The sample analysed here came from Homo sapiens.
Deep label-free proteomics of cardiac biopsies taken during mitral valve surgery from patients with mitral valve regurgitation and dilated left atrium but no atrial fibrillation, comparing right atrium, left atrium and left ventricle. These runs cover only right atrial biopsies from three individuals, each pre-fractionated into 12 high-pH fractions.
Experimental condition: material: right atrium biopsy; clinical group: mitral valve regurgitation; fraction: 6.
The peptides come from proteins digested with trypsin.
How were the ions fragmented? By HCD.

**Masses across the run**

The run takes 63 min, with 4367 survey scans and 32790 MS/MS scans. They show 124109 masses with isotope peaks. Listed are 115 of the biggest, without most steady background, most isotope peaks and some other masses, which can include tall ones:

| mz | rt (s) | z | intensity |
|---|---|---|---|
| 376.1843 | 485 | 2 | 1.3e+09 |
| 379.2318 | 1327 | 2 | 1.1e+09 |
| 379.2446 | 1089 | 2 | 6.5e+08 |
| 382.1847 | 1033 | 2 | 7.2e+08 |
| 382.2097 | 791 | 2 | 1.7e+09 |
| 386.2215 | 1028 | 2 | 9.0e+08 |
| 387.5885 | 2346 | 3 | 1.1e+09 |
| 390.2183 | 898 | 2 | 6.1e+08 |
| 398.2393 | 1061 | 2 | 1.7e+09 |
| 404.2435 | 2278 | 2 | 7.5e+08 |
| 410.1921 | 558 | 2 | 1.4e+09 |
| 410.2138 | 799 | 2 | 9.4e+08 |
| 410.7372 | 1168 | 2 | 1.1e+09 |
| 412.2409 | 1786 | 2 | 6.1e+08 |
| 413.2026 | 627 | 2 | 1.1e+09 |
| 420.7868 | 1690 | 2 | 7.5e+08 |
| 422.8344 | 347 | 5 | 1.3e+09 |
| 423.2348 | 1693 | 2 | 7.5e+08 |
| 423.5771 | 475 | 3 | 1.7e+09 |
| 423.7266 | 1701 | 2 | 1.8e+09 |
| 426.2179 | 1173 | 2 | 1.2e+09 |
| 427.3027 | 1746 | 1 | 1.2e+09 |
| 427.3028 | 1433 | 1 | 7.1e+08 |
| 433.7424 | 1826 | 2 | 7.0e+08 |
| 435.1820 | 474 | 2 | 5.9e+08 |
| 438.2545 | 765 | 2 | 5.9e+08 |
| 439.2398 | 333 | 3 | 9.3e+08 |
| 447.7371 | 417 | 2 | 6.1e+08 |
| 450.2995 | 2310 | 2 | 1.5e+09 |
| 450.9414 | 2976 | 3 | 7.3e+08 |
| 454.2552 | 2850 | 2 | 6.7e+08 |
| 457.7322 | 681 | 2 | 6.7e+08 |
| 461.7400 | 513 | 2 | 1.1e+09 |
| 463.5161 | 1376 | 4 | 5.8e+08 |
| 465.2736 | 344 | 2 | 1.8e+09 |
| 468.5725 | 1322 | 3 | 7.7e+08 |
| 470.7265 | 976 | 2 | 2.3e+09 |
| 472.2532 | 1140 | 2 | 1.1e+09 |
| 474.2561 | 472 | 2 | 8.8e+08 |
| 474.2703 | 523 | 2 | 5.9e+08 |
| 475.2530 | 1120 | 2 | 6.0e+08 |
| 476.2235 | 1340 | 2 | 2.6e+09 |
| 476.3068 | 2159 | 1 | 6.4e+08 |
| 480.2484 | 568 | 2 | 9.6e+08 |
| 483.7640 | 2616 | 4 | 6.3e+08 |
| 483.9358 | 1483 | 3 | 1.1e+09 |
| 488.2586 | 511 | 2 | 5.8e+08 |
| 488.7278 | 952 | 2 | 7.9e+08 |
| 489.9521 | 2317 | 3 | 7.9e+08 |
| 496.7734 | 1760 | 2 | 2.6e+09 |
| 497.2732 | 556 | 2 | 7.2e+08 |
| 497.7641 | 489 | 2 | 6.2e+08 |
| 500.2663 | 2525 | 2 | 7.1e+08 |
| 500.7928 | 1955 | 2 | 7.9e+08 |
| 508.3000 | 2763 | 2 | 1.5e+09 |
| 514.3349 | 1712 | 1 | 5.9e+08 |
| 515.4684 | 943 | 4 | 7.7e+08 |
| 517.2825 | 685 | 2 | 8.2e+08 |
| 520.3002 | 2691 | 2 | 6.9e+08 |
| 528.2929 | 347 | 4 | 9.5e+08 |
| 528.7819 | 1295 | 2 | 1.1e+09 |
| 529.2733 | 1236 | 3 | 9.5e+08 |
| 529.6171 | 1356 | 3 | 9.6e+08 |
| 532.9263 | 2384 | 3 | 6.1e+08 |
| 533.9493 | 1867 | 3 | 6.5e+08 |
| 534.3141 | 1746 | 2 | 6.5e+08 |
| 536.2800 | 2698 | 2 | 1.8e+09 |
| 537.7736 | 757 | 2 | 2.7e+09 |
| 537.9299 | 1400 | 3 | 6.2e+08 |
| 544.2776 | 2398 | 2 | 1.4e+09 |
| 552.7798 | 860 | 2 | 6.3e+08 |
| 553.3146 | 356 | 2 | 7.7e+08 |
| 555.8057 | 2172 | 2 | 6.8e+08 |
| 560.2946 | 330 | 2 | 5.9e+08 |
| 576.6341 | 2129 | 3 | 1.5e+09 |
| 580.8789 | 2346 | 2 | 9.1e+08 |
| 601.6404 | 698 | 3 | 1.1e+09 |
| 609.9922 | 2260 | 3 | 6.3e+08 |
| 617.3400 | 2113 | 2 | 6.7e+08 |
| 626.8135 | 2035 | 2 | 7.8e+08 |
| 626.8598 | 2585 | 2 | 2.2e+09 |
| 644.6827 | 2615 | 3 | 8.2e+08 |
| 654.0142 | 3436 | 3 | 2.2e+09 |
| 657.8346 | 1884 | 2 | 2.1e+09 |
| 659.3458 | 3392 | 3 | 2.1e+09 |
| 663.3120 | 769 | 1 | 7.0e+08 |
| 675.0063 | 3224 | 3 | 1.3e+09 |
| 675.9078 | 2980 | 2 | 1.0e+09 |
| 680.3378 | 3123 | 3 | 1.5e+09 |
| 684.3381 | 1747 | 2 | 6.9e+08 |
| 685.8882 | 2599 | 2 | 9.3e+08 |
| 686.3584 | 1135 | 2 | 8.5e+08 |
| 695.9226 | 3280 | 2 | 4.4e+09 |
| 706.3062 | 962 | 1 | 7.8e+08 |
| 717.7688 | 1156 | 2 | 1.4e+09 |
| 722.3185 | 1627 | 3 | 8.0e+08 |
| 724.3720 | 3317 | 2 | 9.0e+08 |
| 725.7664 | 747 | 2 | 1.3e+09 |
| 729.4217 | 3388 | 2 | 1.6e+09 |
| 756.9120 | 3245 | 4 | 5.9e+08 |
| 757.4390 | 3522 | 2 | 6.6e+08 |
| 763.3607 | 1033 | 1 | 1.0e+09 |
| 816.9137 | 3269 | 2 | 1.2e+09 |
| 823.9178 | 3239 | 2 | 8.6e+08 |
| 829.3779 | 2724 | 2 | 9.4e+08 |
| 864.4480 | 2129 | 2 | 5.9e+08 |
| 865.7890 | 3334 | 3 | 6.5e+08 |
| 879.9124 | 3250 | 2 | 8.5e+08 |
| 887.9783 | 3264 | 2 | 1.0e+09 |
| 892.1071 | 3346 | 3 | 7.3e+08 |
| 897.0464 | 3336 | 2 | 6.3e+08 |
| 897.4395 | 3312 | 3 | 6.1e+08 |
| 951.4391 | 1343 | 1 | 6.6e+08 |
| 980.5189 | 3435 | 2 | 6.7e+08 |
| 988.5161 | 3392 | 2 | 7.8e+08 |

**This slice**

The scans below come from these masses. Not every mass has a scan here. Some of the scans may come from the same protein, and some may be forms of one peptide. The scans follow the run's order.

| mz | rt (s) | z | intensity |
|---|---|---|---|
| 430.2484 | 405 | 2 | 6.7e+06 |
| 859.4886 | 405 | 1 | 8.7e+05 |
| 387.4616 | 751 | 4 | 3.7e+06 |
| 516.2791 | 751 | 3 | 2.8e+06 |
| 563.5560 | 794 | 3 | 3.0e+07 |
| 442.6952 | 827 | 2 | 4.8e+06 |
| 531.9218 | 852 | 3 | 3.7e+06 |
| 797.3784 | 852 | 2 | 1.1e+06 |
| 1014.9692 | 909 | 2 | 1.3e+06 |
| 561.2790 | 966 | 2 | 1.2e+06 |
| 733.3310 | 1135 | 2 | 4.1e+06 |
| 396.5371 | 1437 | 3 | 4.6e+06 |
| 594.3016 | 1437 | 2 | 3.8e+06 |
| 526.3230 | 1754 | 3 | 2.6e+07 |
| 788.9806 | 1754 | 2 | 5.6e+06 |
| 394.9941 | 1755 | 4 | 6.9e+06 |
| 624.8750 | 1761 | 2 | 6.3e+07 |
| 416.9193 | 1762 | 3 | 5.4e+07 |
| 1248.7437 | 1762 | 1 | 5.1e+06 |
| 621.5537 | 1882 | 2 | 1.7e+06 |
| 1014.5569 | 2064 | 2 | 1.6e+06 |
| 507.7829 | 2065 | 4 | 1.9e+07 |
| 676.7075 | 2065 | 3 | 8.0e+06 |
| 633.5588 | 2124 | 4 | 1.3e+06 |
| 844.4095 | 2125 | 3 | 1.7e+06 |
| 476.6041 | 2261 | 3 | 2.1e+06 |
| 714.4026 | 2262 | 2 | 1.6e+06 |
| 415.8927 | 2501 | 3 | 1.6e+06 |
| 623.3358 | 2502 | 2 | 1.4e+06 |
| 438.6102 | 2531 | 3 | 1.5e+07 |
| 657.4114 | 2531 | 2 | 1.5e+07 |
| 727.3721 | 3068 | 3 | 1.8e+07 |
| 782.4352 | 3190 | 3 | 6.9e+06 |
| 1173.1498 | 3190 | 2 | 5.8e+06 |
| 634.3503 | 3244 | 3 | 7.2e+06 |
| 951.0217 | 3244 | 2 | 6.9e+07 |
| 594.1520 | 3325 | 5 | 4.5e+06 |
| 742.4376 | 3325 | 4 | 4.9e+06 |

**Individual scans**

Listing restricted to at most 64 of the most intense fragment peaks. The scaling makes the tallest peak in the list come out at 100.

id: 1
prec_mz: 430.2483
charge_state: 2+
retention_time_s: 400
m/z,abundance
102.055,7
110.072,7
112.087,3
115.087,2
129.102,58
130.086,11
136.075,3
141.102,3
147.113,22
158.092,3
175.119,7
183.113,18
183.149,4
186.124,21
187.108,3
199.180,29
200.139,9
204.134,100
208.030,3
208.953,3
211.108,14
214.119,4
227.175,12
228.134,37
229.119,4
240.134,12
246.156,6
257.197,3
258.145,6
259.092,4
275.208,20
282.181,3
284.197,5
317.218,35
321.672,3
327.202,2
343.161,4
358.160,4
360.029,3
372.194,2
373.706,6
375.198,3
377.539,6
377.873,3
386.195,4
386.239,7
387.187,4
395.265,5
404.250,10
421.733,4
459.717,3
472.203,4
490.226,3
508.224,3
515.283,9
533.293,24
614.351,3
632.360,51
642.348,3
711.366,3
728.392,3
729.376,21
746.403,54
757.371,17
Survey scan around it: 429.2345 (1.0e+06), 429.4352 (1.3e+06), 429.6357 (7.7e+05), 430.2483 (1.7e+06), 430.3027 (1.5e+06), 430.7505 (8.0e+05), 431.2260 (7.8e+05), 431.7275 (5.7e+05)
Fragment annotation:
y1+ +K 147.113
y2+ +K 275.208
y3+ +E 404.250
y4+ +E 533.293
y5+ +V 632.360
y6+ +N 746.403
y6++ 373.706
b2+ +LN 228.134
b3+ +V 327.202
y1-H2O+ 129.102
y1-NH3+ 130.086
y2-H2O+ 257.197
y3-H2O+ 386.239
y4-H2O+ 515.283
y4-H2O++ 258.145
y5-H2O+ 614.351
y6-H2O+ 728.392
y6-NH3+ 729.376
b2-NH3+ 211.108
a2+ 200.139
precursor-NH3++ 421.733
int NV-CO 186.124
int NV 214.119
int VE 229.119
int EE 259.092
int NVE 343.161
int VEE 358.160
int EEK 387.187
int NVEE 472.203
imm(E) 102.055
Match: LNVEEKK (99%)
Source protein: Ras GTPase-activating protein-binding protein 2 (G3BP2, Q9UN86) (or a close relative)

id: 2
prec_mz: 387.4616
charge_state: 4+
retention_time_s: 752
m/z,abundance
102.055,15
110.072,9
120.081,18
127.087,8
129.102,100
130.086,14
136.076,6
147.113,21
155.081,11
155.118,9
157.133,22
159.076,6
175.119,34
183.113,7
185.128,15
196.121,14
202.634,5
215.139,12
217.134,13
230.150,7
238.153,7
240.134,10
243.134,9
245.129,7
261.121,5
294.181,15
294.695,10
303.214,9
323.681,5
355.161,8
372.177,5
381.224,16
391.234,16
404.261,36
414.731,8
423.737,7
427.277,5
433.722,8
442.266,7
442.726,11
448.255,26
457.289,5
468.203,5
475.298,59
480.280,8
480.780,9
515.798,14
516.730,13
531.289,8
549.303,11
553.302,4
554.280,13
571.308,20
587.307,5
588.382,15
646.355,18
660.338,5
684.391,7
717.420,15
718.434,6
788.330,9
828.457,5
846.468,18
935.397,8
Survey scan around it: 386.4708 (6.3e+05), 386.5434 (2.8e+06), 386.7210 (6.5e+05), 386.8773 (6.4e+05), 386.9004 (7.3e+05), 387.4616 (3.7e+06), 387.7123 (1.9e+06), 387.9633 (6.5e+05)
Fragment annotation:
y1+ +K 147.113
y2+ +F 294.181
y3+ +P 391.234
y3++ 196.121
y4+ +G 448.255
y5+ +T 549.303
y6+ +P 646.355
y6++ 323.681
y1-H2O+ 129.102
y1-NH3+ 130.086
y5-H2O+ 531.289
y8-NH3+ 828.457
y8-NH3++ 414.731
b2-NH3+ 240.134
b2-H2O++ 120.081
b3-NH3+ 355.161
b8-NH3++ 442.726
Match: QKDQTTKAPTGPFK (90%)
Source protein: Tropomodulin-1 (TMOD1, P28289)

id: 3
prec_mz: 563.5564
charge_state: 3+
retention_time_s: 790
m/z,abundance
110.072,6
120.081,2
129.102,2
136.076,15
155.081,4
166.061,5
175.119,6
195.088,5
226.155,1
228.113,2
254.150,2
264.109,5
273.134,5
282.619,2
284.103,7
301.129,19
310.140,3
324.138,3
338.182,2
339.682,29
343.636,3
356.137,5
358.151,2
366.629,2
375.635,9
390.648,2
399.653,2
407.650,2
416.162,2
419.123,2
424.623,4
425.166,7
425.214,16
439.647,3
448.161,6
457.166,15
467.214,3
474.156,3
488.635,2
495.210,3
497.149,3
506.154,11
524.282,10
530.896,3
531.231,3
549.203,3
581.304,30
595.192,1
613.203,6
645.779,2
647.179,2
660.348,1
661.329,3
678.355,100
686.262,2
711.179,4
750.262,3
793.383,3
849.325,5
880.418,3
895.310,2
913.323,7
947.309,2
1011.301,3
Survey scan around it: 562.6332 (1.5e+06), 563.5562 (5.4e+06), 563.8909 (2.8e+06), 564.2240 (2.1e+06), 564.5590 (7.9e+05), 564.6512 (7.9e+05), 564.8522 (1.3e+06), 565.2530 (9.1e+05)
Fragment annotation: no ion series assigned
Match: no confident match

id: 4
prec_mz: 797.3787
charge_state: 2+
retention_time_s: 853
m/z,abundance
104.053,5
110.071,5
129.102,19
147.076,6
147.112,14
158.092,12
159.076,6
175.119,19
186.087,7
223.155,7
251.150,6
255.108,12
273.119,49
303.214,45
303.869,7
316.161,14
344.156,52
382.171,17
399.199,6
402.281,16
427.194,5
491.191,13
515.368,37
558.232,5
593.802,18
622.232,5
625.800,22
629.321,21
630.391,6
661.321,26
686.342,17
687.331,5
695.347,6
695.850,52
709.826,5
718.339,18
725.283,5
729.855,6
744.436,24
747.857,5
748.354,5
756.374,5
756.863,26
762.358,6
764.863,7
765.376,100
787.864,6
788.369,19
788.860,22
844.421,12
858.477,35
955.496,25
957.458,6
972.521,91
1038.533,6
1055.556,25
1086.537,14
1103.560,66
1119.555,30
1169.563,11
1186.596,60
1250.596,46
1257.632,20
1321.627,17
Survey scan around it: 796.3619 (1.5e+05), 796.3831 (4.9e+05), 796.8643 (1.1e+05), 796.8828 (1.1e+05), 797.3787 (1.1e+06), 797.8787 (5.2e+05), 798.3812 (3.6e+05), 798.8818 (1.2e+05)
Fragment annotation:
y1+ +K 147.112
y2+ +R 303.214
y3+ +V 402.281
y4+ +L 515.368
y5+ +D 630.391
y6+ +N 744.436
y7+ +N 858.477
y8+ +N 972.521
y9+ +M 1103.560
y10+ +M[Oxidation] 1250.596
y10++ 625.800
y11+ +A 1321.627
y11++ 661.321
y12++ +N 718.339
b2+ +AS 159.076
b3+ +N 273.119
b4+ +A 344.156
b5+ +M[Oxidation] 491.191
b6+ +M 622.232
y1-H2O+ 129.102
y8-NH3+ 955.496
y9-NH3+ 1086.537
y10-CH4SO+ 1186.596
y10-CH4SO++ 593.802
y11-CH4SO+ 1257.632
y11-CH4SO++ 629.321
y12-CH4SO++ 686.342
y12-NH3++ 709.826
b3-H2O+ 255.108
b5-CH4SO+ 427.194
b6-CH4SO+ 558.232
a4+ 316.161
precursor-CH4SO++ 765.376
precursor-H2O++ 788.369
precursor-NH3++ 788.860
int NA-CO 158.092
int NA 186.087
imm(M) 104.053
Match: ASNAM[Oxidation]MNNNDLVRK (98%)
Source protein: Tropomodulin-1 (TMOD1, P28289)

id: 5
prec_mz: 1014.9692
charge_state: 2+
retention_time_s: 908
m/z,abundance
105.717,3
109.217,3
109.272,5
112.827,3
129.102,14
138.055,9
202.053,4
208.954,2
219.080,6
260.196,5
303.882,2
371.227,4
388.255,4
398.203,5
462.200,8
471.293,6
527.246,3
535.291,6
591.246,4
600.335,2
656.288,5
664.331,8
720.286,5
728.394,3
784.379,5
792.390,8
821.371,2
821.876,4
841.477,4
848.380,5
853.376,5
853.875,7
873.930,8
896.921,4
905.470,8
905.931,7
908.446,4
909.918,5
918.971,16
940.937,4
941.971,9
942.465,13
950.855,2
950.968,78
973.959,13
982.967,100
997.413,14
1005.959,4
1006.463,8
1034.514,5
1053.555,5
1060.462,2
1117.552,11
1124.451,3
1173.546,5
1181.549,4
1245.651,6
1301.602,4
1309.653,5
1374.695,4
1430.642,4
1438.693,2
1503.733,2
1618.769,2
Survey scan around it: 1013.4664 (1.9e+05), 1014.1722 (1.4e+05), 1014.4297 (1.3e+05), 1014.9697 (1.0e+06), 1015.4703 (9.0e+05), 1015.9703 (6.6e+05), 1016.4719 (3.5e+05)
Fragment annotation:
y2+ +LK 260.196
y3+ +Q 388.255
y9+ 1181.549
y10+ +K 1309.653
y11+ +E 1438.693
y12++ +E 784.379
y14++ +KD 905.931
b2+ +AM[Oxidation] 219.080
b4+ +KD 462.200
b5+ +E 591.246
b6+ +E 720.286
b7+ +K 848.380
y1-H2O+ 129.102
y3-NH3+ 371.227
y14-H2O++ 896.921
b4-CH4SO+ 398.203
b5-CH4SO+ 527.246
b6-CH4SO+ 656.288
precursor-CH4SO++ 982.967
precursor-H2O++ 1005.959
precursor-NH3++ 1006.463
Match: AM[Oxidation]KDEEKM[Dioxidation]ELQEMQLK (15%) or AM[Oxidation]KDEEKM[Dioxidation]EIQEMQLK (15%) or AM[Oxidation]KDEEKMELQEM[Dioxidation]QLK (10%)
Source protein: Tropomyosin beta chain (TPM2, P07951) (or a close relative), if the peptide is right

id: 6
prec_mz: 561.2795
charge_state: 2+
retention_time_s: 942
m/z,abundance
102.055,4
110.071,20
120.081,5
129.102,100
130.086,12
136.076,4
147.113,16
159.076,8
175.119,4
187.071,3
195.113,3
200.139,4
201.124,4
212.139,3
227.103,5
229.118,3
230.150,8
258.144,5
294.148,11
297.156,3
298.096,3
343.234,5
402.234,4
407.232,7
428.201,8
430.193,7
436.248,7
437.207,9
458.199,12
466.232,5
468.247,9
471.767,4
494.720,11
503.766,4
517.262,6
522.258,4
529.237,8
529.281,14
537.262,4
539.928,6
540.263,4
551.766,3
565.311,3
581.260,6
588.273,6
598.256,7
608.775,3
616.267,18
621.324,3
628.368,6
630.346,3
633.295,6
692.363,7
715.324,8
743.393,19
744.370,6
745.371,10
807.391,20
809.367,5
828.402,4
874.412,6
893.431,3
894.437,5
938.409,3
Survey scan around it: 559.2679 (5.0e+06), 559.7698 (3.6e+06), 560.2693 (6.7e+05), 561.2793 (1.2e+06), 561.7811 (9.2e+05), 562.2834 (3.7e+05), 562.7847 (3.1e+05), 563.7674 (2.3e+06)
Fragment annotation:
y1+ +K 147.113
y2+ +M[Oxidation] 294.148
y3+ +L 407.232
y4+ +D 522.258
y5+ +V 621.324
y6+ +A 692.363
y7+ +D 807.391
y8++ +K 468.247
y9++ +A 503.766
b2+ +DA 187.071
b4+ +KD 430.193
b7+ +AVD 715.324
b8+ +L 828.402
y1-H2O+ 129.102
y1-NH3+ 130.086
y2-CH4SO+ 230.150
y3-CH4SO+ 343.234
y6-CH4SO+ 628.368
y7-CH4SO+ 743.393
y8-CH4SO++ 436.248
y9-CH4SO++ 471.767
b3-H2O+ 297.156
a2+ 159.076
precursor-CH4SO++ 529.281
Match: DAKDAVDLM[Oxidation]K (99%)
Source protein: Serine hydrolase BPHL (BPHL, Q86WA6)

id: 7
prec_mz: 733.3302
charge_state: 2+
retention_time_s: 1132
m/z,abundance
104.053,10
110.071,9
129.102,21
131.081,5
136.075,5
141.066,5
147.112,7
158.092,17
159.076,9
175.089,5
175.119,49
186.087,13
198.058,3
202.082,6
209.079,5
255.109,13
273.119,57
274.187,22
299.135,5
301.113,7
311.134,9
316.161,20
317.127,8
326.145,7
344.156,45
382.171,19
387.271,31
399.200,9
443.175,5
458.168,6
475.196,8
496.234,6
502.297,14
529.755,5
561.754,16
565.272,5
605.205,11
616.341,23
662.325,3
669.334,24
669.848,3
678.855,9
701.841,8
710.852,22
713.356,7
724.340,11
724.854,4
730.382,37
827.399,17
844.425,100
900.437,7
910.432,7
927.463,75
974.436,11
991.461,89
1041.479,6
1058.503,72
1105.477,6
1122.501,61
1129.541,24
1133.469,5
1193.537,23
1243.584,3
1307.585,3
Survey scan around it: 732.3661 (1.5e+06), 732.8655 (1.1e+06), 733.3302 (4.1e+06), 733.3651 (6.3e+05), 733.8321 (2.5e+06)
Compared with scan 4, this peptide measures about 128.10 Da lighter. Shared peaks include scan 4's b2+, b3+ and b4+. Shifted by that mass: scan 4's y2+ to 175.119 (y1+ here), y3+ to 274.187 (y2+ here), y4+ to 387.271 (y3+ here), y5+ to 502.297 (y4+ here), y6+ to 616.341 (y5+ here).
Fragment annotation:
y1+ +R 175.119
y2+ +V 274.187
y3+ +L 387.271
y4+ +D 502.297
y5+ +N 616.341
y6+ +N 730.382
y7+ +N 844.425
y8+ +M[Oxidation] 991.461
y8++ 496.234
y9+ +M 1122.501
y9++ 561.754
y10+ +A 1193.537
y11+ +N 1307.585
b2+ +AS 159.076
b3+ +N 273.119
b4+ +A 344.156
b5+ +M 475.196
y1-NH3+ 158.092
y6-NH3+ 713.356
y7-NH3+ 827.399
y8-CH4SO+ 927.463
y8-NH3+ 974.436
y9-CH4SO+ 1058.503
y9-NH3+ 1105.477
y9-CH4SO++ 529.755
y10-CH4SO+ 1129.541
y11-CH4SO+ 1243.584
b2-H2O+ 141.066
b3-H2O+ 255.109
b4-H2O+ 326.145
b5-NH3+ 458.168
b6-NH3+ 605.205
a2+ 131.081
a4+ 316.161
int NA 186.087
int SN 202.082
int NAM 317.127
imm(M) 104.053
Match: ASNAMM[Oxidation]NNNDLVR (99%)
Source protein: Tropomodulin-1 (TMOD1, P28289)

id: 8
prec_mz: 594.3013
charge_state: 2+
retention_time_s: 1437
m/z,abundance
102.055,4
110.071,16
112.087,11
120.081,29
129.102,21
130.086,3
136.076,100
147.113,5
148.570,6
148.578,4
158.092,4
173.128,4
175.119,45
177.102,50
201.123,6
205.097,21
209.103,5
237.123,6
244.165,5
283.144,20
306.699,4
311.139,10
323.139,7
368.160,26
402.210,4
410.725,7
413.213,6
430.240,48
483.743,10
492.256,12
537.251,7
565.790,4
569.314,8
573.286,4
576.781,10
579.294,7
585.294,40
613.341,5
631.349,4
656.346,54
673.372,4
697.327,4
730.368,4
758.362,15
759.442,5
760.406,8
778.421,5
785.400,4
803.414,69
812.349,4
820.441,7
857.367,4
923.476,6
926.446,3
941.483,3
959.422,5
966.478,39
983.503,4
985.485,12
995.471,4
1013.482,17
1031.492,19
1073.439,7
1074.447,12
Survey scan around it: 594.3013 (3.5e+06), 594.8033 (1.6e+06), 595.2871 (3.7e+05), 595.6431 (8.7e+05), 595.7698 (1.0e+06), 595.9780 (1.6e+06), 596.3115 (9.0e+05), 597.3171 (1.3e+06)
Fragment annotation:
y1+ +R 175.119
y4+ +PAS 430.240
y6+ +SR 673.372
y7+ +F 820.441
y7++ 410.725
y8+ +Y 983.503
y8++ 492.256
y9++ +F 565.790
b2+ +GF 205.097
b3+ +Y 368.160
b6+ +FSR 758.362
b8+ +PA 926.446
b9+ +S 1013.482
y1-NH3+ 158.092
y4-NH3+ 413.213
y5-NH3+ 569.314
y6-NH3+ 656.346
y7-NH3+ 803.414
y7-NH3++ 402.210
y8-NH3+ 966.478
y8-NH3++ 483.743
b9-H2O+ 995.471
a2+ 177.102
a6+ 730.368
a9+ 985.485
precursor-H2O++ 585.294
int FY-CO 283.144
int FY 311.139
imm(R-NH3) 112.087
imm(F) 120.081
imm(Y) 136.076
Match: GFYFSRPASR (99%)
Source protein: Insulin-like growth factor 2 (IGF2, P01344)

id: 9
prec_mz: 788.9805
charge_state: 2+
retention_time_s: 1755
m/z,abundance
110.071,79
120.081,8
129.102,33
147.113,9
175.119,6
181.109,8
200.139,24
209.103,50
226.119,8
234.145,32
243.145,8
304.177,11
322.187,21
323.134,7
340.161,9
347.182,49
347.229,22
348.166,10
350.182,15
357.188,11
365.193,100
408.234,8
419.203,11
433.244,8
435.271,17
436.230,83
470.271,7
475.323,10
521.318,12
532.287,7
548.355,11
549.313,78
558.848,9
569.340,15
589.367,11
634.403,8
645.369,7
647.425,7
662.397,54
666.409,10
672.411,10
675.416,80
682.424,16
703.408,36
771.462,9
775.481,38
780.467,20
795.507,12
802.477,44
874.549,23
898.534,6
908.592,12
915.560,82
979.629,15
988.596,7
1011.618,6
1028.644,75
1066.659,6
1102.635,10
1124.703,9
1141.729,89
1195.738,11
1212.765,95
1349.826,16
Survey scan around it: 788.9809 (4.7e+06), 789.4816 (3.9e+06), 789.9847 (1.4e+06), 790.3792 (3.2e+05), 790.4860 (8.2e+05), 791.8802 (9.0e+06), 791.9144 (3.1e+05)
Fragment annotation:
y1+ +K 147.113
y2+ +S 234.145
y3+ +I 347.229
y4+ +K 475.323
y5+ +N 589.367
y6+ +N 703.408
y7+ +V 802.477
y8+ +L 915.560
y9+ +I 1028.644
y10+ +L 1141.729
y11+ +A 1212.765
y12+ +H 1349.826
y12++ 675.416
b3+ +NLH 365.193
b4+ +A 436.230
b5+ +L 549.313
b6+ +I 662.397
b7+ +L 775.481
b8+ +V 874.549
b9+ +N 988.596
b10+ +N 1102.635
b12++ +KI 672.411
y1-H2O+ 129.102
y8-NH3+ 898.534
y9-NH3+ 1011.618
y10-NH3+ 1124.703
y11-NH3+ 1195.738
y12-H2O++ 666.409
b3-H2O+ 347.182
b3-NH3+ 348.166
b4-NH3+ 419.203
b5-NH3+ 532.287
b6-NH3+ 645.369
a2+ 200.139
a4+ 408.234
a5+ 521.318
a6+ 634.403
precursor-NH3++ 780.467
int HA-CO 181.109
int HA 209.103
int NK 243.145
int LHA 322.187
int NNK 357.188
int LHAL 435.271
int NNKI 470.271
imm(H) 110.071
Match: NLHALILVNNKISK (99%)
Source protein: Decorin (DCN, P07585)

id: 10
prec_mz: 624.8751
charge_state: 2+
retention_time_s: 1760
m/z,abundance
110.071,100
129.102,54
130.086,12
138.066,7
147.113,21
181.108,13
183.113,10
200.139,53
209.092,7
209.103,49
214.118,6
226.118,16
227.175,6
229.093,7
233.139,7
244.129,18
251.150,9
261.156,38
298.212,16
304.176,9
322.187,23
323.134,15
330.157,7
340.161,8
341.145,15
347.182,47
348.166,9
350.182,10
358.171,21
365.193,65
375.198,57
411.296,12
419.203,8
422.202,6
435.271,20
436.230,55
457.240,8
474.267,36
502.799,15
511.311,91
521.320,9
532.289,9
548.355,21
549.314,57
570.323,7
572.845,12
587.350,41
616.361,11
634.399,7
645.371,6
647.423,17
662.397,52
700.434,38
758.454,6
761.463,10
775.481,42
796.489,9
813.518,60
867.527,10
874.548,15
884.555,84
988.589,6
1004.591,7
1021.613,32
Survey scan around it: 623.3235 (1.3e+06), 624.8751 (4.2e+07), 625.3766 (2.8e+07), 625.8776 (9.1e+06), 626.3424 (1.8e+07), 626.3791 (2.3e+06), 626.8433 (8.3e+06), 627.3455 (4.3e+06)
Against scan 9, the neutral mass is about 328.21 Da lighter. Recurring here: that scan's b3+, b4+, b5+, b6+, b7+, b8+, b9+ and y1+. Moved by the same mass: scan 9's y5+ to 261.156 (y2+ here), y6+ to 375.198 (y3+ here), y7+ to 474.267 (y4+ here), y8+ to 587.350 (y5+ here), y9+ to 700.434 (y6+ here).
Fragment annotation:
y1+ +K 147.113
y2+ +N 261.156
y3+ +N 375.198
y4+ +V 474.267
y5+ +L 587.350
y6+ +I 700.434
y7+ +L 813.518
y8+ +A 884.555
y9+ +H 1021.613
y9++ 511.311
b3+ +NLH 365.193
b4+ +A 436.230
b5+ +L 549.314
b6+ +I 662.397
b7+ +L 775.481
b8+ +V 874.548
b9+ +N 988.589
y1-H2O+ 129.102
y1-NH3+ 130.086
y2-NH3+ 244.129
y3-NH3+ 358.171
y4-NH3+ 457.240
y5-NH3+ 570.323
y7-NH3+ 796.489
y8-NH3+ 867.527
y9-NH3+ 1004.591
y9-NH3++ 502.799
b3-H2O+ 347.182
b3-NH3+ 348.166
b4-NH3+ 419.203
b5-NH3+ 532.289
b6-NH3+ 645.371
b7-NH3+ 758.454
a2+ 200.139
a5+ 521.320
a6+ 634.399
precursor-NH3++ 616.361
int HA-CO 181.108
int HA 209.103
int VN 214.118
int LI 227.175
int NN 229.093
int LH 251.150
int ALI 298.212
int LHA 322.187
int ALIL 411.296
int LHAL 435.271
imm(H) 110.071
Match: NLHALILVNNK (99%)
Source protein: Decorin (DCN, P07585)

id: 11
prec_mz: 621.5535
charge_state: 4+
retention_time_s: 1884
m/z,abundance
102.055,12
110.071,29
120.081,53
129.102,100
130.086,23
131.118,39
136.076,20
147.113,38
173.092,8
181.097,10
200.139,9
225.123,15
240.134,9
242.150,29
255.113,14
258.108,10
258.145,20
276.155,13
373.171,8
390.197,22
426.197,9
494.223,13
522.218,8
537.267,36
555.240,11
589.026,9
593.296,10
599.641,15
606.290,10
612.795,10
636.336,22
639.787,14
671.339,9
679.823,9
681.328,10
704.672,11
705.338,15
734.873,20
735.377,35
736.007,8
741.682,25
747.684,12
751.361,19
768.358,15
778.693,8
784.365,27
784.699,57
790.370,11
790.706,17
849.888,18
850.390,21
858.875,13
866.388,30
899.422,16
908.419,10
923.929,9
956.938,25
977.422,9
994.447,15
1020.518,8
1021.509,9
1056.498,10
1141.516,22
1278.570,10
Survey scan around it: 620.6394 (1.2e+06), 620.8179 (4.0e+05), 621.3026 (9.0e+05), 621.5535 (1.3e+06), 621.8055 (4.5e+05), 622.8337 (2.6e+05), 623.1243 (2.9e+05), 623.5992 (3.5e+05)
Fragment annotation:
y1+ +K 147.113
y2+ +E 276.155
y3+ +N 390.197
y4+ +F 537.267
y5+ +V 636.336
y6+ +D 751.361
y7+ +D 866.388
y8+ +Q 994.447
y9+ +F 1141.516
y10+ +H 1278.570
y10++ 639.787
y12++ +KE 768.358
y13++ +Y 849.888
y14++ +V 899.422
y15++ +D 956.938
y17++ +AK 1056.498
y17+++ 704.672
y18+++ +E 747.684
y19+++ +Q 790.370
b2+ +IQ 242.150
b11++ 671.339
b15++ 923.929
y1-H2O+ 129.102
y1-NH3+ 130.086
y2-H2O+ 258.145
y3-NH3+ 373.171
y8-NH3+ 977.422
b2-NH3+ 225.123
int AK 200.139
int QE 258.108
imm(E) 102.055
imm(H) 110.071
imm(F) 120.081
imm(Y) 136.076
y19+++ isotope 790.706
y13++ isotope 850.390
Match: IQEAKDVYKEHFQDDVFNEK selected as M+1 (99%)
Source protein: Nicotinamide phosphoribosyltransferase (NAMPT, P43490)

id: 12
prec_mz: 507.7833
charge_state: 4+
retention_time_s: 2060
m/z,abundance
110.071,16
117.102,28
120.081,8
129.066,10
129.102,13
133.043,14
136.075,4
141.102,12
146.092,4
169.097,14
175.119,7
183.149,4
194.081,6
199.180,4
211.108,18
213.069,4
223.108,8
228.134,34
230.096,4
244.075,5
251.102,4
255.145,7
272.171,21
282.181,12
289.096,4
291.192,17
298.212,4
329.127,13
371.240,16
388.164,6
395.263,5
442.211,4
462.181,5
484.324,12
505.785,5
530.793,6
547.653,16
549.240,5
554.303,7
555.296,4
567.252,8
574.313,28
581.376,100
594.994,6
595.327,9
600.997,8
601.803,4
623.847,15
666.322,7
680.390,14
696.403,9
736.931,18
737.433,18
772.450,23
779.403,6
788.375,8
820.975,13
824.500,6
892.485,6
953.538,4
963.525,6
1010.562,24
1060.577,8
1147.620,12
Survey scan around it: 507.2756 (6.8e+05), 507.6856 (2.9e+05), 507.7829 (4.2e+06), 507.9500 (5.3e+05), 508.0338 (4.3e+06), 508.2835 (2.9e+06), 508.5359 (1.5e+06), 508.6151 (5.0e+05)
Fragment annotation:
y1+ +R 175.119
y2+ +P 272.171
y3+ +V 371.240
y4+ +L 484.324
y5+ +P 581.376
y5++ 291.192
y6+ +D 696.403
y7+ +K 824.500
y8+ +E 953.538
y9+ +G 1010.562
y9++ 505.785
y10+ +H 1147.620
y10++ 574.313
y11++ +V 623.847
y12++ +I 680.390
y13++ +L 736.931
y14++ +A 772.450
y15++ +P 820.975
y15+++ 547.653
y16+++ +C[Carbamidomethyl] 600.997
b2+ +VQ 228.134
b3+ +C[Carbamidomethyl] 388.164
y2-NH3+ 255.145
y16-NH3++ 892.485
b2-NH3+ 211.108
int PA-CO 141.102
int PA 169.097
int PAL 282.181
int QC[Carbamidomethyl] 289.096
int ALI 298.212
int C[Carbamidomethyl]PA 329.127
int PALI 395.263
int C[Carbamidomethyl]PAL 442.211
imm(H) 110.071
imm(C(cam)) 133.043
y13++ isotope 737.433
Match: VQC[Carbamidomethyl]PALIVHGEKDPLVPR (99%)
Source protein: Serine hydrolase BPHL (BPHL, Q86WA6)

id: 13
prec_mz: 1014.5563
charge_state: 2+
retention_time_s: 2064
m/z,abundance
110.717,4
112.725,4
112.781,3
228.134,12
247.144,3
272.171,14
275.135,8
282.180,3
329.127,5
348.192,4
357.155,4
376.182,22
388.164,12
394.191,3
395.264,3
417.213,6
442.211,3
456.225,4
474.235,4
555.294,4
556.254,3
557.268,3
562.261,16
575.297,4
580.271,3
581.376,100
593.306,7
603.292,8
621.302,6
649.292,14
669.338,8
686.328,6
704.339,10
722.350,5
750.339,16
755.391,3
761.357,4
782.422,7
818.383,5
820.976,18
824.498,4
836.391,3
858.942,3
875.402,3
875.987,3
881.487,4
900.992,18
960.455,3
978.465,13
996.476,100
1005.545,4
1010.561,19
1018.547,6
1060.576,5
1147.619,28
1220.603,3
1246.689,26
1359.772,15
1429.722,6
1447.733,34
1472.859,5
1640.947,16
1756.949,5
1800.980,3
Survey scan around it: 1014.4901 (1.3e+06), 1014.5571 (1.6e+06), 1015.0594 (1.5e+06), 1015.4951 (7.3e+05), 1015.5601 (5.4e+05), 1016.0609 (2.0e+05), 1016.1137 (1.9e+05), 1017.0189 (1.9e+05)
Same neutral mass as scan 12, at another charge and at about the same time. The peaks in common include scan 12's b2+, b3+, y2+, y5+, y7+, y9+, y10+ and y15++.
Fragment annotation:
y2+ +PR 272.171
y5+ +PLV 581.376
y7+ +KD 824.498
y9+ +GE 1010.561
y10+ +H 1147.619
y11+ +V 1246.689
y12+ +I 1359.772
y13+ +L 1472.859
y15+ +PA 1640.947
y15++ 820.976
y16+ +C[Carbamidomethyl] 1800.980
y16++ 900.992
b2+ +VQ 228.134
b3+ +C[Carbamidomethyl] 388.164
b5+ +PA 556.254
b6+ +L 669.338
b7+ +I 782.422
b8+ +V 881.487
b9+ +H 1018.547
b13+ 1447.733
b16+ +PLV 1756.949
b13-H2O+ 1429.722
precursor-H2O++ 1005.545
int PAL 282.180
int C[Carbamidomethyl]PA 329.127
int PALI 395.264
int C[Carbamidomethyl]PAL 442.211
Match: VQC[Carbamidomethyl]PALIVHGEKDPLVPR (99%)
Source protein: Serine hydrolase BPHL (BPHL, Q86WA6)

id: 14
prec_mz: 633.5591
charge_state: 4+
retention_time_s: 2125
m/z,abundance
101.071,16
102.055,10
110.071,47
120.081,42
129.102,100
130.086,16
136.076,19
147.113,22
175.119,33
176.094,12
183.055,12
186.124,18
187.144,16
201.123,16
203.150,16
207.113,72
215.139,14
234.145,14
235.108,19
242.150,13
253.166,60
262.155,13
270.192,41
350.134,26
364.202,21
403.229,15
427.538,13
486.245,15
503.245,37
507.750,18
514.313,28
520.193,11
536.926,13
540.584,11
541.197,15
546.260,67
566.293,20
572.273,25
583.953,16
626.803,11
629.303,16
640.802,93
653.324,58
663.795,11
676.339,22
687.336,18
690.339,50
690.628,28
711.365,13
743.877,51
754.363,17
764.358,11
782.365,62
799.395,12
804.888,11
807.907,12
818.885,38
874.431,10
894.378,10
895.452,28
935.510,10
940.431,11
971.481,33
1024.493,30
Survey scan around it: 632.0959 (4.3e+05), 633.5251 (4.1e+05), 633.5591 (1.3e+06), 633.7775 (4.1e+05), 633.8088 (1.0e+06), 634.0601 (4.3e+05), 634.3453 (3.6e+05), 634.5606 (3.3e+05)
Fragment annotation:
y1+ +R 175.119
y3+ +ID 403.229
y4+ +Y 566.293
y5+ +S 653.324
y6+ +E 782.365
y7+ +L 895.452
y8+ +E 1024.493
b8++ 507.750
b9++ +E 572.273
b10++ +H 640.802
b10+++ 427.538
b11++ +V 690.339
b12++ +Q 754.363
b12+++ 503.245
b13++ +E 818.885
b13+++ 546.260
b14+++ +L 583.953
y6-H2O+ 764.358
a1+ 102.055
precursor-NH3++++ 629.303
int LS 201.123
imm(Q) 101.071
imm(H) 110.071
imm(Y) 136.076
Match: ERELSQRDEHVQELESYIDR (99%)
Source protein: Rab11 family-interacting protein 5 (RAB11FIP5, Q9BXF6)

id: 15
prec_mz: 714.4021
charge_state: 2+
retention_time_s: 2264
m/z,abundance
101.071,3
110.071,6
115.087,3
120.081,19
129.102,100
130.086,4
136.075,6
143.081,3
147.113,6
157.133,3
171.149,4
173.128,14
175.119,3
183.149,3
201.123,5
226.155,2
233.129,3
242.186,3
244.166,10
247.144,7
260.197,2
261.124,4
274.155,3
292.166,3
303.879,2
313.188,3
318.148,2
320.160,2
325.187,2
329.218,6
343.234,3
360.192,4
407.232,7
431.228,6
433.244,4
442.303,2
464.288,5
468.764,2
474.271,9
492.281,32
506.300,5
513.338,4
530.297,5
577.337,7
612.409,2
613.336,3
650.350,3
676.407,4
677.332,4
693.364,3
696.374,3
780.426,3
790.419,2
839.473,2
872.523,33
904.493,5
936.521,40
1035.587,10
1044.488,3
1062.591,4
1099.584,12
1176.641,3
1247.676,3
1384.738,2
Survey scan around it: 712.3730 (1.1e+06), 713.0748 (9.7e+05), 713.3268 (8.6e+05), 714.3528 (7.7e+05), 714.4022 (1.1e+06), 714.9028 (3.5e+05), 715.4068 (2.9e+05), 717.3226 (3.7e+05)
Fragment annotation:
y1+ +K 147.113
y2+ +L 260.197
y3+ +M[Oxidation] 407.232
y4+ +V 506.300
y5+ +A 577.337
y6+ +V 676.407
y7+ +Y 839.473
y8+ +P 936.521
y8++ 468.764
y9+ +Y 1099.584
b2+ +SL 201.123
b3+ +K 329.218
b4+ +Y 492.281
y1-H2O+ 129.102
y1-NH3+ 130.086
y2-H2O+ 242.186
y3-CH4SO+ 343.234
y4-CH4SO+ 442.303
y5-CH4SO+ 513.338
y6-CH4SO+ 612.409
y8-CH4SO+ 872.523
y9-CH4SO+ 1035.587
b4-H2O+ 474.271
b8-H2O+ 904.493
a2+ 173.128
a4+ 464.288
int AVM[Oxidation] 318.148
int PYV 360.192
int PYVA 431.228
int YVAV 433.244
int PYVAV 530.297
int PYVAVM[Oxidation] 677.332
imm(Y) 136.075
Match: SLKYPYVAVM[Oxidation]LK (99%)
Source protein: COMM domain-containing protein 6 (COMMD6, Q7Z4G1)

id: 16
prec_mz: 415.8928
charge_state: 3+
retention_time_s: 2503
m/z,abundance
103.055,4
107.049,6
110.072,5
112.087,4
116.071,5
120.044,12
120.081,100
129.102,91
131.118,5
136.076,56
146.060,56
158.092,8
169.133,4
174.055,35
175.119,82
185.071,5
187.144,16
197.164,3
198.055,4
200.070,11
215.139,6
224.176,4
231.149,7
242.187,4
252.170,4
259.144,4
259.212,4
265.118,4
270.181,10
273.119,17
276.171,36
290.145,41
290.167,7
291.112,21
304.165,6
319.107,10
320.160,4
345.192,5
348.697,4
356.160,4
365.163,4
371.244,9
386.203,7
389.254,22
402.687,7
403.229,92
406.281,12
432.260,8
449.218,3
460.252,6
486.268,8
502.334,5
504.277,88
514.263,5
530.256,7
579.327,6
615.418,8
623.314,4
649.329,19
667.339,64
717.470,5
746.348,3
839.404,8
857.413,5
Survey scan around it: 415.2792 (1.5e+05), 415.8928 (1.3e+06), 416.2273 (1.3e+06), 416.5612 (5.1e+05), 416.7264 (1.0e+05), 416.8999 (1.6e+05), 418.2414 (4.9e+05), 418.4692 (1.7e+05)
Fragment annotation:
y1+ +R 175.119
y2+ +D 290.145
y3+ +L 403.229
y4+ +T 504.277
y5+ +Y 667.339
y6+ +W[Trp->Kynurenin] 857.413
b2+ +FK 276.171
b3+ +L 389.254
b4+ +W[Trp->Kynurenin] 579.327
b4++ 290.167
y1-NH3+ 158.092
y2-NH3+ 273.119
y3-NH3+ 386.203
y4-H2O+ 486.268
y5-H2O+ 649.329
y6-H2O+ 839.404
b2-NH3+ 259.144
b3-H2O+ 371.244
int TL-CO 187.144
int TL 215.139
int KL 242.187
int YT 265.118
int LW[Trp->Kynurenin] 304.165
int KLW[Trp->Kynurenin] 432.260
imm(R-NH3) 112.087
imm(F) 120.081
imm(Y) 136.076
Match: FKLW[Trp->Kynurenin]YTLDR (90%)
Source protein: NADH-cytochrome b5 reductase 3 (CYB5R3, P00387)

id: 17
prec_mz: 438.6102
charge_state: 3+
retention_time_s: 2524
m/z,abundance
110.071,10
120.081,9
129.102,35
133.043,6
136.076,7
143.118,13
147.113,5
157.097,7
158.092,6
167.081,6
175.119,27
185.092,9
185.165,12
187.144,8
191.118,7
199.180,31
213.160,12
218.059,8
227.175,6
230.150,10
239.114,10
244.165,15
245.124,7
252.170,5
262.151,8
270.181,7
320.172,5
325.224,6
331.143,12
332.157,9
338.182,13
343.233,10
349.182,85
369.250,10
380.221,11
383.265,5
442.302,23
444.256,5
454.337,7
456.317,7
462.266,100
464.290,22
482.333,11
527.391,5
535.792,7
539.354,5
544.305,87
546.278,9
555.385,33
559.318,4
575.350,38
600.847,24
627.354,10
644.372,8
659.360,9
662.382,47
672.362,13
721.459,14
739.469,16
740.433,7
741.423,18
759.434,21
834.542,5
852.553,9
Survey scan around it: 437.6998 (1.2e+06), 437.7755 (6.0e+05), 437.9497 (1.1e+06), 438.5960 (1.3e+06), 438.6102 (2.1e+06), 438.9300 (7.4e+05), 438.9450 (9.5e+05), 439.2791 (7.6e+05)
Fragment annotation:
y1+ +R 175.119
y2+ +S 262.151
y3+ +S 349.182
y4+ +I 462.266
y5+ +L 575.350
y6+ +S 662.382
y7+ +P 759.434
y7++ 380.221
b2+ +TK 230.150
b3+ +L 343.233
b4+ +V 442.302
b5+ +L 555.385
b7+ +PS 739.469
b8+ +L 852.553
y1-NH3+ 158.092
y2-NH3+ 245.124
y3-NH3+ 332.157
y4-H2O+ 444.256
y6-H2O+ 644.372
y7-H2O+ 741.423
b3-H2O+ 325.224
b7-H2O+ 721.459
b8-H2O+ 834.542
a5+ 527.391
int PS-CO 157.097
int PS-H2O 167.081
int PS 185.092
int LV-CO 185.165
int LI-CO 199.180
int LV 213.160
int LI 227.175
int KLVL 454.337
Match: TKLVLPSLISSR (98%)
Source protein: Methanethiol oxidase (SELENBP1, Q13228)

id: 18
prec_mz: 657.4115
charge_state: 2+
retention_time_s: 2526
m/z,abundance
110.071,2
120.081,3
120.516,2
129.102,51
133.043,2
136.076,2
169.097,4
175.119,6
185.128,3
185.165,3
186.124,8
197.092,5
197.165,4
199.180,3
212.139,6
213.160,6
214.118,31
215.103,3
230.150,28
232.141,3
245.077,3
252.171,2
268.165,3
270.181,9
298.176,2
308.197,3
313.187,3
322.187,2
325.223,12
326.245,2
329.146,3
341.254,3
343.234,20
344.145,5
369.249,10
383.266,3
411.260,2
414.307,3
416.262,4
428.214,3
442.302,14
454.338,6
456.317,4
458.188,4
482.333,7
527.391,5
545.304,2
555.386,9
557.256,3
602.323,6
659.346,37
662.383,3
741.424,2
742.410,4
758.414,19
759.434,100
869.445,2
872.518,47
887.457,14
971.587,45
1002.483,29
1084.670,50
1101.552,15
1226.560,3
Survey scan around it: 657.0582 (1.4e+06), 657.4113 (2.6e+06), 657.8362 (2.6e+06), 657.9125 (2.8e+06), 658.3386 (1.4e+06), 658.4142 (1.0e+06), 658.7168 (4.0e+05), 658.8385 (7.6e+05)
Same neutral mass as scan 17, at another charge and at about the same time. Recurring here: scan 17's b2+, b3+, b4+, b5+, y1+, y6+ and y7+.
Fragment annotation:
y1+ +R 175.119
y6+ 662.383
y7+ +P 759.434
y8+ +L 872.518
y9+ +V 971.587
y10+ +L 1084.670
b2+ +TK 230.150
b3+ +L 343.234
b4+ +V 442.302
b5+ +L 555.386
y7-H2O+ 741.424
y7-NH3+ 742.410
b2-H2O+ 212.139
b3-H2O+ 325.223
a4+ 414.307
a5+ 527.391
int LV-CO 185.165
int LV 213.160
int LPS 298.176
int LVL 326.245
int KLV 341.254
int LPSL 411.260
int KLVL 454.338
Match: TKLVLPSLISSR (99%)
Source protein: Methanethiol oxidase (SELENBP1, Q13228)
Probably co-isolated: VNVDEVGGEALGR [z=2] - b2+ 214.118, y2+ 232.141, b3+ 313.187, y4+ 416.262, b4+ 428.214, y5+ 545.304, b5+ 557.256, y6+ 602.323, y7+ 659.346, y8+ 758.414, y9+ 887.457, y10+ 1002.483, y11+ 1101.552

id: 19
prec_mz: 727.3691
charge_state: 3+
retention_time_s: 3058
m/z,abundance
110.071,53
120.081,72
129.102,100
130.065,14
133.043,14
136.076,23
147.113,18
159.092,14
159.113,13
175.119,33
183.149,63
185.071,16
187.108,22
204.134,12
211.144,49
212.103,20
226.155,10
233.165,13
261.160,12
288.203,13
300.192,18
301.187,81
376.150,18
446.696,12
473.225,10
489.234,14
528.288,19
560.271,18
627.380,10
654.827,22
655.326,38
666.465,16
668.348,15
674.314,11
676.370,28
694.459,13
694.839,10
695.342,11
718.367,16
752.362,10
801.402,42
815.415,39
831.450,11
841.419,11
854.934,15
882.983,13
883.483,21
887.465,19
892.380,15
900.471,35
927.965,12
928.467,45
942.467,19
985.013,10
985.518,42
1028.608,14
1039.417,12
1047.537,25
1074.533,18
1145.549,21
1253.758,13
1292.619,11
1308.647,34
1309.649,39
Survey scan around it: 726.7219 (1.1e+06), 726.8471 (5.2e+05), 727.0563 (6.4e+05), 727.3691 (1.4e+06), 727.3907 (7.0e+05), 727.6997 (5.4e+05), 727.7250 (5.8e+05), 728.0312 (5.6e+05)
Fragment annotation:
y1+ +R 175.119
y5+ 668.348
y6+ +F 815.415
y8+ +GI 985.518
y9+ +C[Carbamidomethyl] 1145.549
y10+ +F 1292.619
y12++ +PN 752.362
b6+ 676.370
b8+ +PN 887.465
imm(H) 110.071
imm(F) 120.081
imm(C(cam)) 133.043
Match: KLM[Oxidation]SSLPNFC[Carbamidomethyl]GIFNHLER selected as M+1 (85%)
Source protein: KH domain-containing RNA-binding protein QKI (QKI, Q96PU8)

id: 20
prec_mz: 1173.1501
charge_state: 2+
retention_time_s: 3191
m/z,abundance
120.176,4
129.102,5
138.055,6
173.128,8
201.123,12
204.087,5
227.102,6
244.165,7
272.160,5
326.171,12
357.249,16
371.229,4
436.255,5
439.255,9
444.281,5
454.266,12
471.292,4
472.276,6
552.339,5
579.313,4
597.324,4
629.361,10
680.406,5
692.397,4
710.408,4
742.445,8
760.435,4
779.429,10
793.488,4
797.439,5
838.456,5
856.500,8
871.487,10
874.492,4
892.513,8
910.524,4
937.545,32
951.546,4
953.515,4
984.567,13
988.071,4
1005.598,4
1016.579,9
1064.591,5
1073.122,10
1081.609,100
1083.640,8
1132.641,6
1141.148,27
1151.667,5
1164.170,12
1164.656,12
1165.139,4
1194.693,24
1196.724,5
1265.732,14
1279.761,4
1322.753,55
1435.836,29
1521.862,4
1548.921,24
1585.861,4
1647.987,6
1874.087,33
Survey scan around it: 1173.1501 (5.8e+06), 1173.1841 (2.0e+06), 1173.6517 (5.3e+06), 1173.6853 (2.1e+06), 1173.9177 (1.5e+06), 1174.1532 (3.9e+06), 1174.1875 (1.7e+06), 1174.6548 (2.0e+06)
Fragment annotation:
y3+ +PLK 357.249
y4+ +N 471.292
y6+ +GT 629.361
y7+ +L 742.445
y8+ +E 871.487
y9+ +I 984.567
y10+ +V 1083.640
y11+ +I 1196.724
y14+ +NQM[Oxidation] 1585.861
b7+ 760.435
y1-H2O+ 129.102
y4-NH3+ 454.266
y12-CH4SO+ 1279.761
y14-CH4SO+ 1521.862
precursor-CH4SO++ 1141.148
Match: KVTFNGLNQM[Oxidation]IVIELGTNPLK (99%)
Source protein: Decorin (DCN, P07585)

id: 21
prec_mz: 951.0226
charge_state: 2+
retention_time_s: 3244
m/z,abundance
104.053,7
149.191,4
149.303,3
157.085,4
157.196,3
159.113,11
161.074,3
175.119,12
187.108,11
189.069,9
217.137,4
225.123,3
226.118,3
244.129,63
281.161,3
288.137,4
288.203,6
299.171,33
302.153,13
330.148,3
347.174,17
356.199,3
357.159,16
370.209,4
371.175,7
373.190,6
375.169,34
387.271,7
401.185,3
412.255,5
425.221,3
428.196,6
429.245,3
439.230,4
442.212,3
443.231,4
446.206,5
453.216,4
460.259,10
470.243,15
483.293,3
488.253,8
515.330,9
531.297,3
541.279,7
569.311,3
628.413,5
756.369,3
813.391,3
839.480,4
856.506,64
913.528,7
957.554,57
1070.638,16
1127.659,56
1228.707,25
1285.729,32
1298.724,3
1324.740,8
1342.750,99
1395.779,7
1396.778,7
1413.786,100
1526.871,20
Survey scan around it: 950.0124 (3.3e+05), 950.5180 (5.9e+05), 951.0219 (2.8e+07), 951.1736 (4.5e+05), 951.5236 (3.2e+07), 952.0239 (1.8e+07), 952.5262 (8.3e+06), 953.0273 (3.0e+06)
Fragment annotation:
y1+ +R 175.119
y2+ +I 288.203
y3+ +V 387.271
y4+ +Q 515.330
y5+ +L 628.413
y7+ +PM 856.506
y8+ +T 957.554
y9+ +I 1070.638
y10+ +G 1127.659
y11+ +T 1228.707
y12+ +G 1285.729
y13+ +G 1342.750
y14+ +A 1413.786
y15+ +I 1526.871
b2+ +SV 187.108
b3+ +G 244.129
b4+ +M 375.169
b5+ +I 488.253
y7-NH3+ 839.480
y13-H2O+ 1324.740
y14-H2O+ 1395.779
b3-H2O+ 226.118
b4-H2O+ 357.159
b5-H2O+ 470.243
b6-H2O+ 541.279
b9-H2O+ 756.369
b10-H2O+ 813.391
a2+ 159.113
a4+ 347.174
a5+ 460.259
int GM-CO 161.074
int GM 189.069
int VGM 288.137
int IAGG 299.171
int GMI 302.153
int TPM 330.148
int MLQ 373.190
int ITPM 443.231
int PMLQV 569.311
imm(M) 104.053
y14-H2O+ isotope 1396.778
Match: SVGMIAGGTGITPMLQVIR (99%)
Source protein: NADH-cytochrome b5 reductase 3 (CYB5R3, P00387)

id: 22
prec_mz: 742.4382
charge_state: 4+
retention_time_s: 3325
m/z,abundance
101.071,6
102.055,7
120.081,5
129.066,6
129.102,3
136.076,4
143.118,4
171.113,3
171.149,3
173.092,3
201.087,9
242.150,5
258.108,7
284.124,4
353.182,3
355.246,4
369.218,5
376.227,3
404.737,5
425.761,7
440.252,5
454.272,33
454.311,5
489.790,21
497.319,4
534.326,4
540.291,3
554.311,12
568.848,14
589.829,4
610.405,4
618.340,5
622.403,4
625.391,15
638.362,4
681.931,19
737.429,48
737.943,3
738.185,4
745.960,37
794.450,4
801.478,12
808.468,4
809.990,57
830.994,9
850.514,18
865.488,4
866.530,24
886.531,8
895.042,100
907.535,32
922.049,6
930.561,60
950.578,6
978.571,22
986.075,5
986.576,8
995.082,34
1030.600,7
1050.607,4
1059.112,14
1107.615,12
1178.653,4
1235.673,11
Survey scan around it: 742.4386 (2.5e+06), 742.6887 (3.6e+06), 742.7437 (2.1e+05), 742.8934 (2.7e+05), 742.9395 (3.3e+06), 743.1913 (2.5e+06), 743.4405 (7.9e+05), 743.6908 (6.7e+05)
Fragment annotation:
y4+ 497.319
y5+ +L 610.405
y10++ 568.848
y11++ +L 625.391
y12++ +L 681.931
y13++ +Q 745.960
y14++ +Q 809.990
y15++ +L 866.530
y16++ +G 895.042
y17++ +A 930.561
y18++ +E 995.082
y19++ +A 1030.600
y20++ +G 1059.112
b3+ +VVR 355.246
b4+ +V 454.311
b6+ +PA 622.403
b7+ +D 737.429
b7++ 369.218
b8+ +L 850.514
b8++ 425.761
b9+ +G 907.535
b9++ 454.272
b10+ +A 978.571
b10++ 489.790
b11+ +E 1107.615
b11++ 554.311
b12+ +A 1178.653
b12++ 589.829
b13+ +G 1235.673
b13++ 618.340
y1-H2O+ 129.102
y14-NH3++ 801.478
y16-NH3++ 886.531
y17-NH3++ 922.049
y18-H2O++ 986.075
y18-NH3++ 986.576
y20-NH3++ 1050.607
a2+ 171.149
a10+ 950.578
precursor-NH3++++ 738.185
int GA 129.066
int LG-CO 143.118
int LG 171.113
int AE-CO 173.092
int AE 201.087
int LQ 242.150
int GAE 258.108
int PAD 284.124
imm(Q) 101.071
imm(E) 102.055
Match: VVRVPADLGAEAGLQQLLGALRELPRPK (99%)
Source protein: Sepiapterin reductase (SPR, P35270)

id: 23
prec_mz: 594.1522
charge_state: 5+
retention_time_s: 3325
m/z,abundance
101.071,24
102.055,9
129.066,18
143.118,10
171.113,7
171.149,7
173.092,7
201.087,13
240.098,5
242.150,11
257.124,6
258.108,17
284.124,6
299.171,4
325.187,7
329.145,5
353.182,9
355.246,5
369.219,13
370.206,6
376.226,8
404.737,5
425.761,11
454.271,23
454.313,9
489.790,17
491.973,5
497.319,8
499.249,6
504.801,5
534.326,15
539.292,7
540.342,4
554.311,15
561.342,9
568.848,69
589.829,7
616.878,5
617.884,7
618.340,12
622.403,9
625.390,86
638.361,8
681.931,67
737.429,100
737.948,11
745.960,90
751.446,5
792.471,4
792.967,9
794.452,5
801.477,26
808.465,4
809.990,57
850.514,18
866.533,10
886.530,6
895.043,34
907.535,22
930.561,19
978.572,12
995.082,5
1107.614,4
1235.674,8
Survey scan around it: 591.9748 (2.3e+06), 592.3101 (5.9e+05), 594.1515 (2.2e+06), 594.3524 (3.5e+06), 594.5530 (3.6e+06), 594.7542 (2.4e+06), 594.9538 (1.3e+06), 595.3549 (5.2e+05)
Same neutral mass as scan 22, at another charge and at about the same time. Shared peaks include that scan's y11++, y12++, y13++, y14++, y15++, y16++, y17++ and y18++.
Fragment annotation:
y4+ 497.319
y9++ 540.342
y10++ +G 568.848
y11++ +L 625.390
y12++ +L 681.931
y13++ +Q 745.960
y14++ +Q 809.990
y15++ +L 866.533
y16++ +G 895.043
y17++ +A 930.561
y18++ +E 995.082
b3+ +VVR 355.246
b4+ +V 454.313
b6+ +PA 622.403
b7+ +D 737.429
b7++ 369.219
b8+ +L 850.514
b8++ 425.761
b9+ +G 907.535
b9++ 454.271
b10+ +A 978.572
b10++ 489.790
b11+ +E 1107.614
b11++ 554.311
b12++ +A 589.829
b13+ +G 1235.674
b13++ 618.340
y11-NH3++ 616.878
y14-NH3++ 801.477
y16-NH3++ 886.530
a2+ 171.149
int GA 129.066
int LG-CO 143.118
int LG 171.113
int AE-CO 173.092
int AE 201.087
int GAE-H2O 240.098
int LQ 242.150
int QQ 257.124
int GAE 258.108
int PAD 284.124
int GLQ 299.171
int GAEA 329.145
int LQQ 370.206
imm(Q) 101.071
imm(E) 102.055
Match: VVRVPADLGAEAGLQQLLGALRELPRPK (99%)
Source protein: Sepiapterin reductase (SPR, P35270)

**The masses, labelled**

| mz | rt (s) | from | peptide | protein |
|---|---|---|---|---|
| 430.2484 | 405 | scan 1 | LNVEEKK | G3BP2 (or a close relative) |
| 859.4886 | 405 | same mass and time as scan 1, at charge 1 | LNVEEKK | G3BP2 (or a close relative) |
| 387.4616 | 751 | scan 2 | QKDQTTKAPTGPFK | TMOD1 |
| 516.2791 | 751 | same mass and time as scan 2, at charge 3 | QKDQTTKAPTGPFK | TMOD1 |
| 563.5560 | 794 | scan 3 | no label | - |
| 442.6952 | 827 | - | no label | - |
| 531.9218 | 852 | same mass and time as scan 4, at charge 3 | ASNAM[Oxidation]MNNNDLVRK | TMOD1 |
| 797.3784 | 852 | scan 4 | ASNAM[Oxidation]MNNNDLVRK | TMOD1 |
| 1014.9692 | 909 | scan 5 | AM[Oxidation]KDEEKM[Dioxidation]ELQEMQLK (only a guess) | TPM2 (or a close relative), if the peptide is right |
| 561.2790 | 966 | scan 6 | DAKDAVDLM[Oxidation]K | BPHL |
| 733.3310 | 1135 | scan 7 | ASNAMM[Oxidation]NNNDLVR | TMOD1 |
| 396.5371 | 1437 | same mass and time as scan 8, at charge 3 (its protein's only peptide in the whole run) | GFYFSRPASR | IGF2 (rests on one peptide) |
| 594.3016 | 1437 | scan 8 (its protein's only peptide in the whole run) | GFYFSRPASR | IGF2 (rests on one peptide) |
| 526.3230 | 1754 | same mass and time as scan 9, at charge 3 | NLHALILVNNKISK | DCN |
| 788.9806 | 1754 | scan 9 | NLHALILVNNKISK | DCN |
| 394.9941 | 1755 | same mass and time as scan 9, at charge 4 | NLHALILVNNKISK | DCN |
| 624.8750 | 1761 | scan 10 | NLHALILVNNK | DCN |
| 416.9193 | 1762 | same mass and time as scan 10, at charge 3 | NLHALILVNNK | DCN |
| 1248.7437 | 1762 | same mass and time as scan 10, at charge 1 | NLHALILVNNK | DCN |
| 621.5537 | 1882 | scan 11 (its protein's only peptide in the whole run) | IQEAKDVYKEHFQDDVFNEK selected as M+1 | NAMPT (rests on one peptide) |
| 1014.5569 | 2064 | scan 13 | VQC[Carbamidomethyl]PALIVHGEKDPLVPR | BPHL |
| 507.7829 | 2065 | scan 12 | VQC[Carbamidomethyl]PALIVHGEKDPLVPR | BPHL |
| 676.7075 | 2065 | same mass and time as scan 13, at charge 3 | VQC[Carbamidomethyl]PALIVHGEKDPLVPR | BPHL |
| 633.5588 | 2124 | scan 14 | ERELSQRDEHVQELESYIDR | RAB11FIP5 |
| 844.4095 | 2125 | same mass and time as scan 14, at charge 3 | ERELSQRDEHVQELESYIDR | RAB11FIP5 |
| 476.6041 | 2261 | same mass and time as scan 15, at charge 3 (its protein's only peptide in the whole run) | SLKYPYVAVM[Oxidation]LK | COMMD6 (rests on one peptide) |
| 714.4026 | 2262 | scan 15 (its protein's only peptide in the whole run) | SLKYPYVAVM[Oxidation]LK | COMMD6 (rests on one peptide) |
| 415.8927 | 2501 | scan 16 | FKLW[Trp->Kynurenin]YTLDR | CYB5R3 |
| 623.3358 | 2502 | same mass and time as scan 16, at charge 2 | FKLW[Trp->Kynurenin]YTLDR | CYB5R3 |
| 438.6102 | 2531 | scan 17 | TKLVLPSLISSR | SELENBP1 |
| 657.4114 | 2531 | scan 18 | TKLVLPSLISSR | SELENBP1 |
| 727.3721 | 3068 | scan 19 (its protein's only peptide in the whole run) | KLM[Oxidation]SSLPNFC[Carbamidomethyl]GIFNHLER selected as M+1 | QKI (rests on one peptide) |
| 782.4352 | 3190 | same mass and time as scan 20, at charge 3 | KVTFNGLNQM[Oxidation]IVIELGTNPLK | DCN |
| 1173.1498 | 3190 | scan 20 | KVTFNGLNQM[Oxidation]IVIELGTNPLK | DCN |
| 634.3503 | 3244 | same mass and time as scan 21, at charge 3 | SVGMIAGGTGITPMLQVIR | CYB5R3 |
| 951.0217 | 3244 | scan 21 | SVGMIAGGTGITPMLQVIR | CYB5R3 |
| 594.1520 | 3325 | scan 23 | VVRVPADLGAEAGLQQLLGALRELPRPK | SPR |
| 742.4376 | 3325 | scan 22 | VVRVPADLGAEAGLQQLLGALRELPRPK | SPR |

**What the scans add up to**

- Scans 2, 4 and 7: 3 peptides of Tropomodulin-1 (TMOD1, P28289). These scans cover residues 50-63 and 328-341 of its 359 residues.
- Scans 6, 12 and 13: 2 peptides of Serine hydrolase BPHL (BPHL, Q86WA6). These scans cover residues 117-126 and 232-249 of its 291 residues.
- Scans 9, 10 and 20: 3 peptides of Decorin (DCN, P07585). These scans cover residues 106-119 and 167-187 of its 359 residues.
- Scans 16 and 21: 2 peptides of NADH-cytochrome b5 reductase 3 (CYB5R3, P00387). These scans cover residues 174-192 and 233-241 of its 301 residues.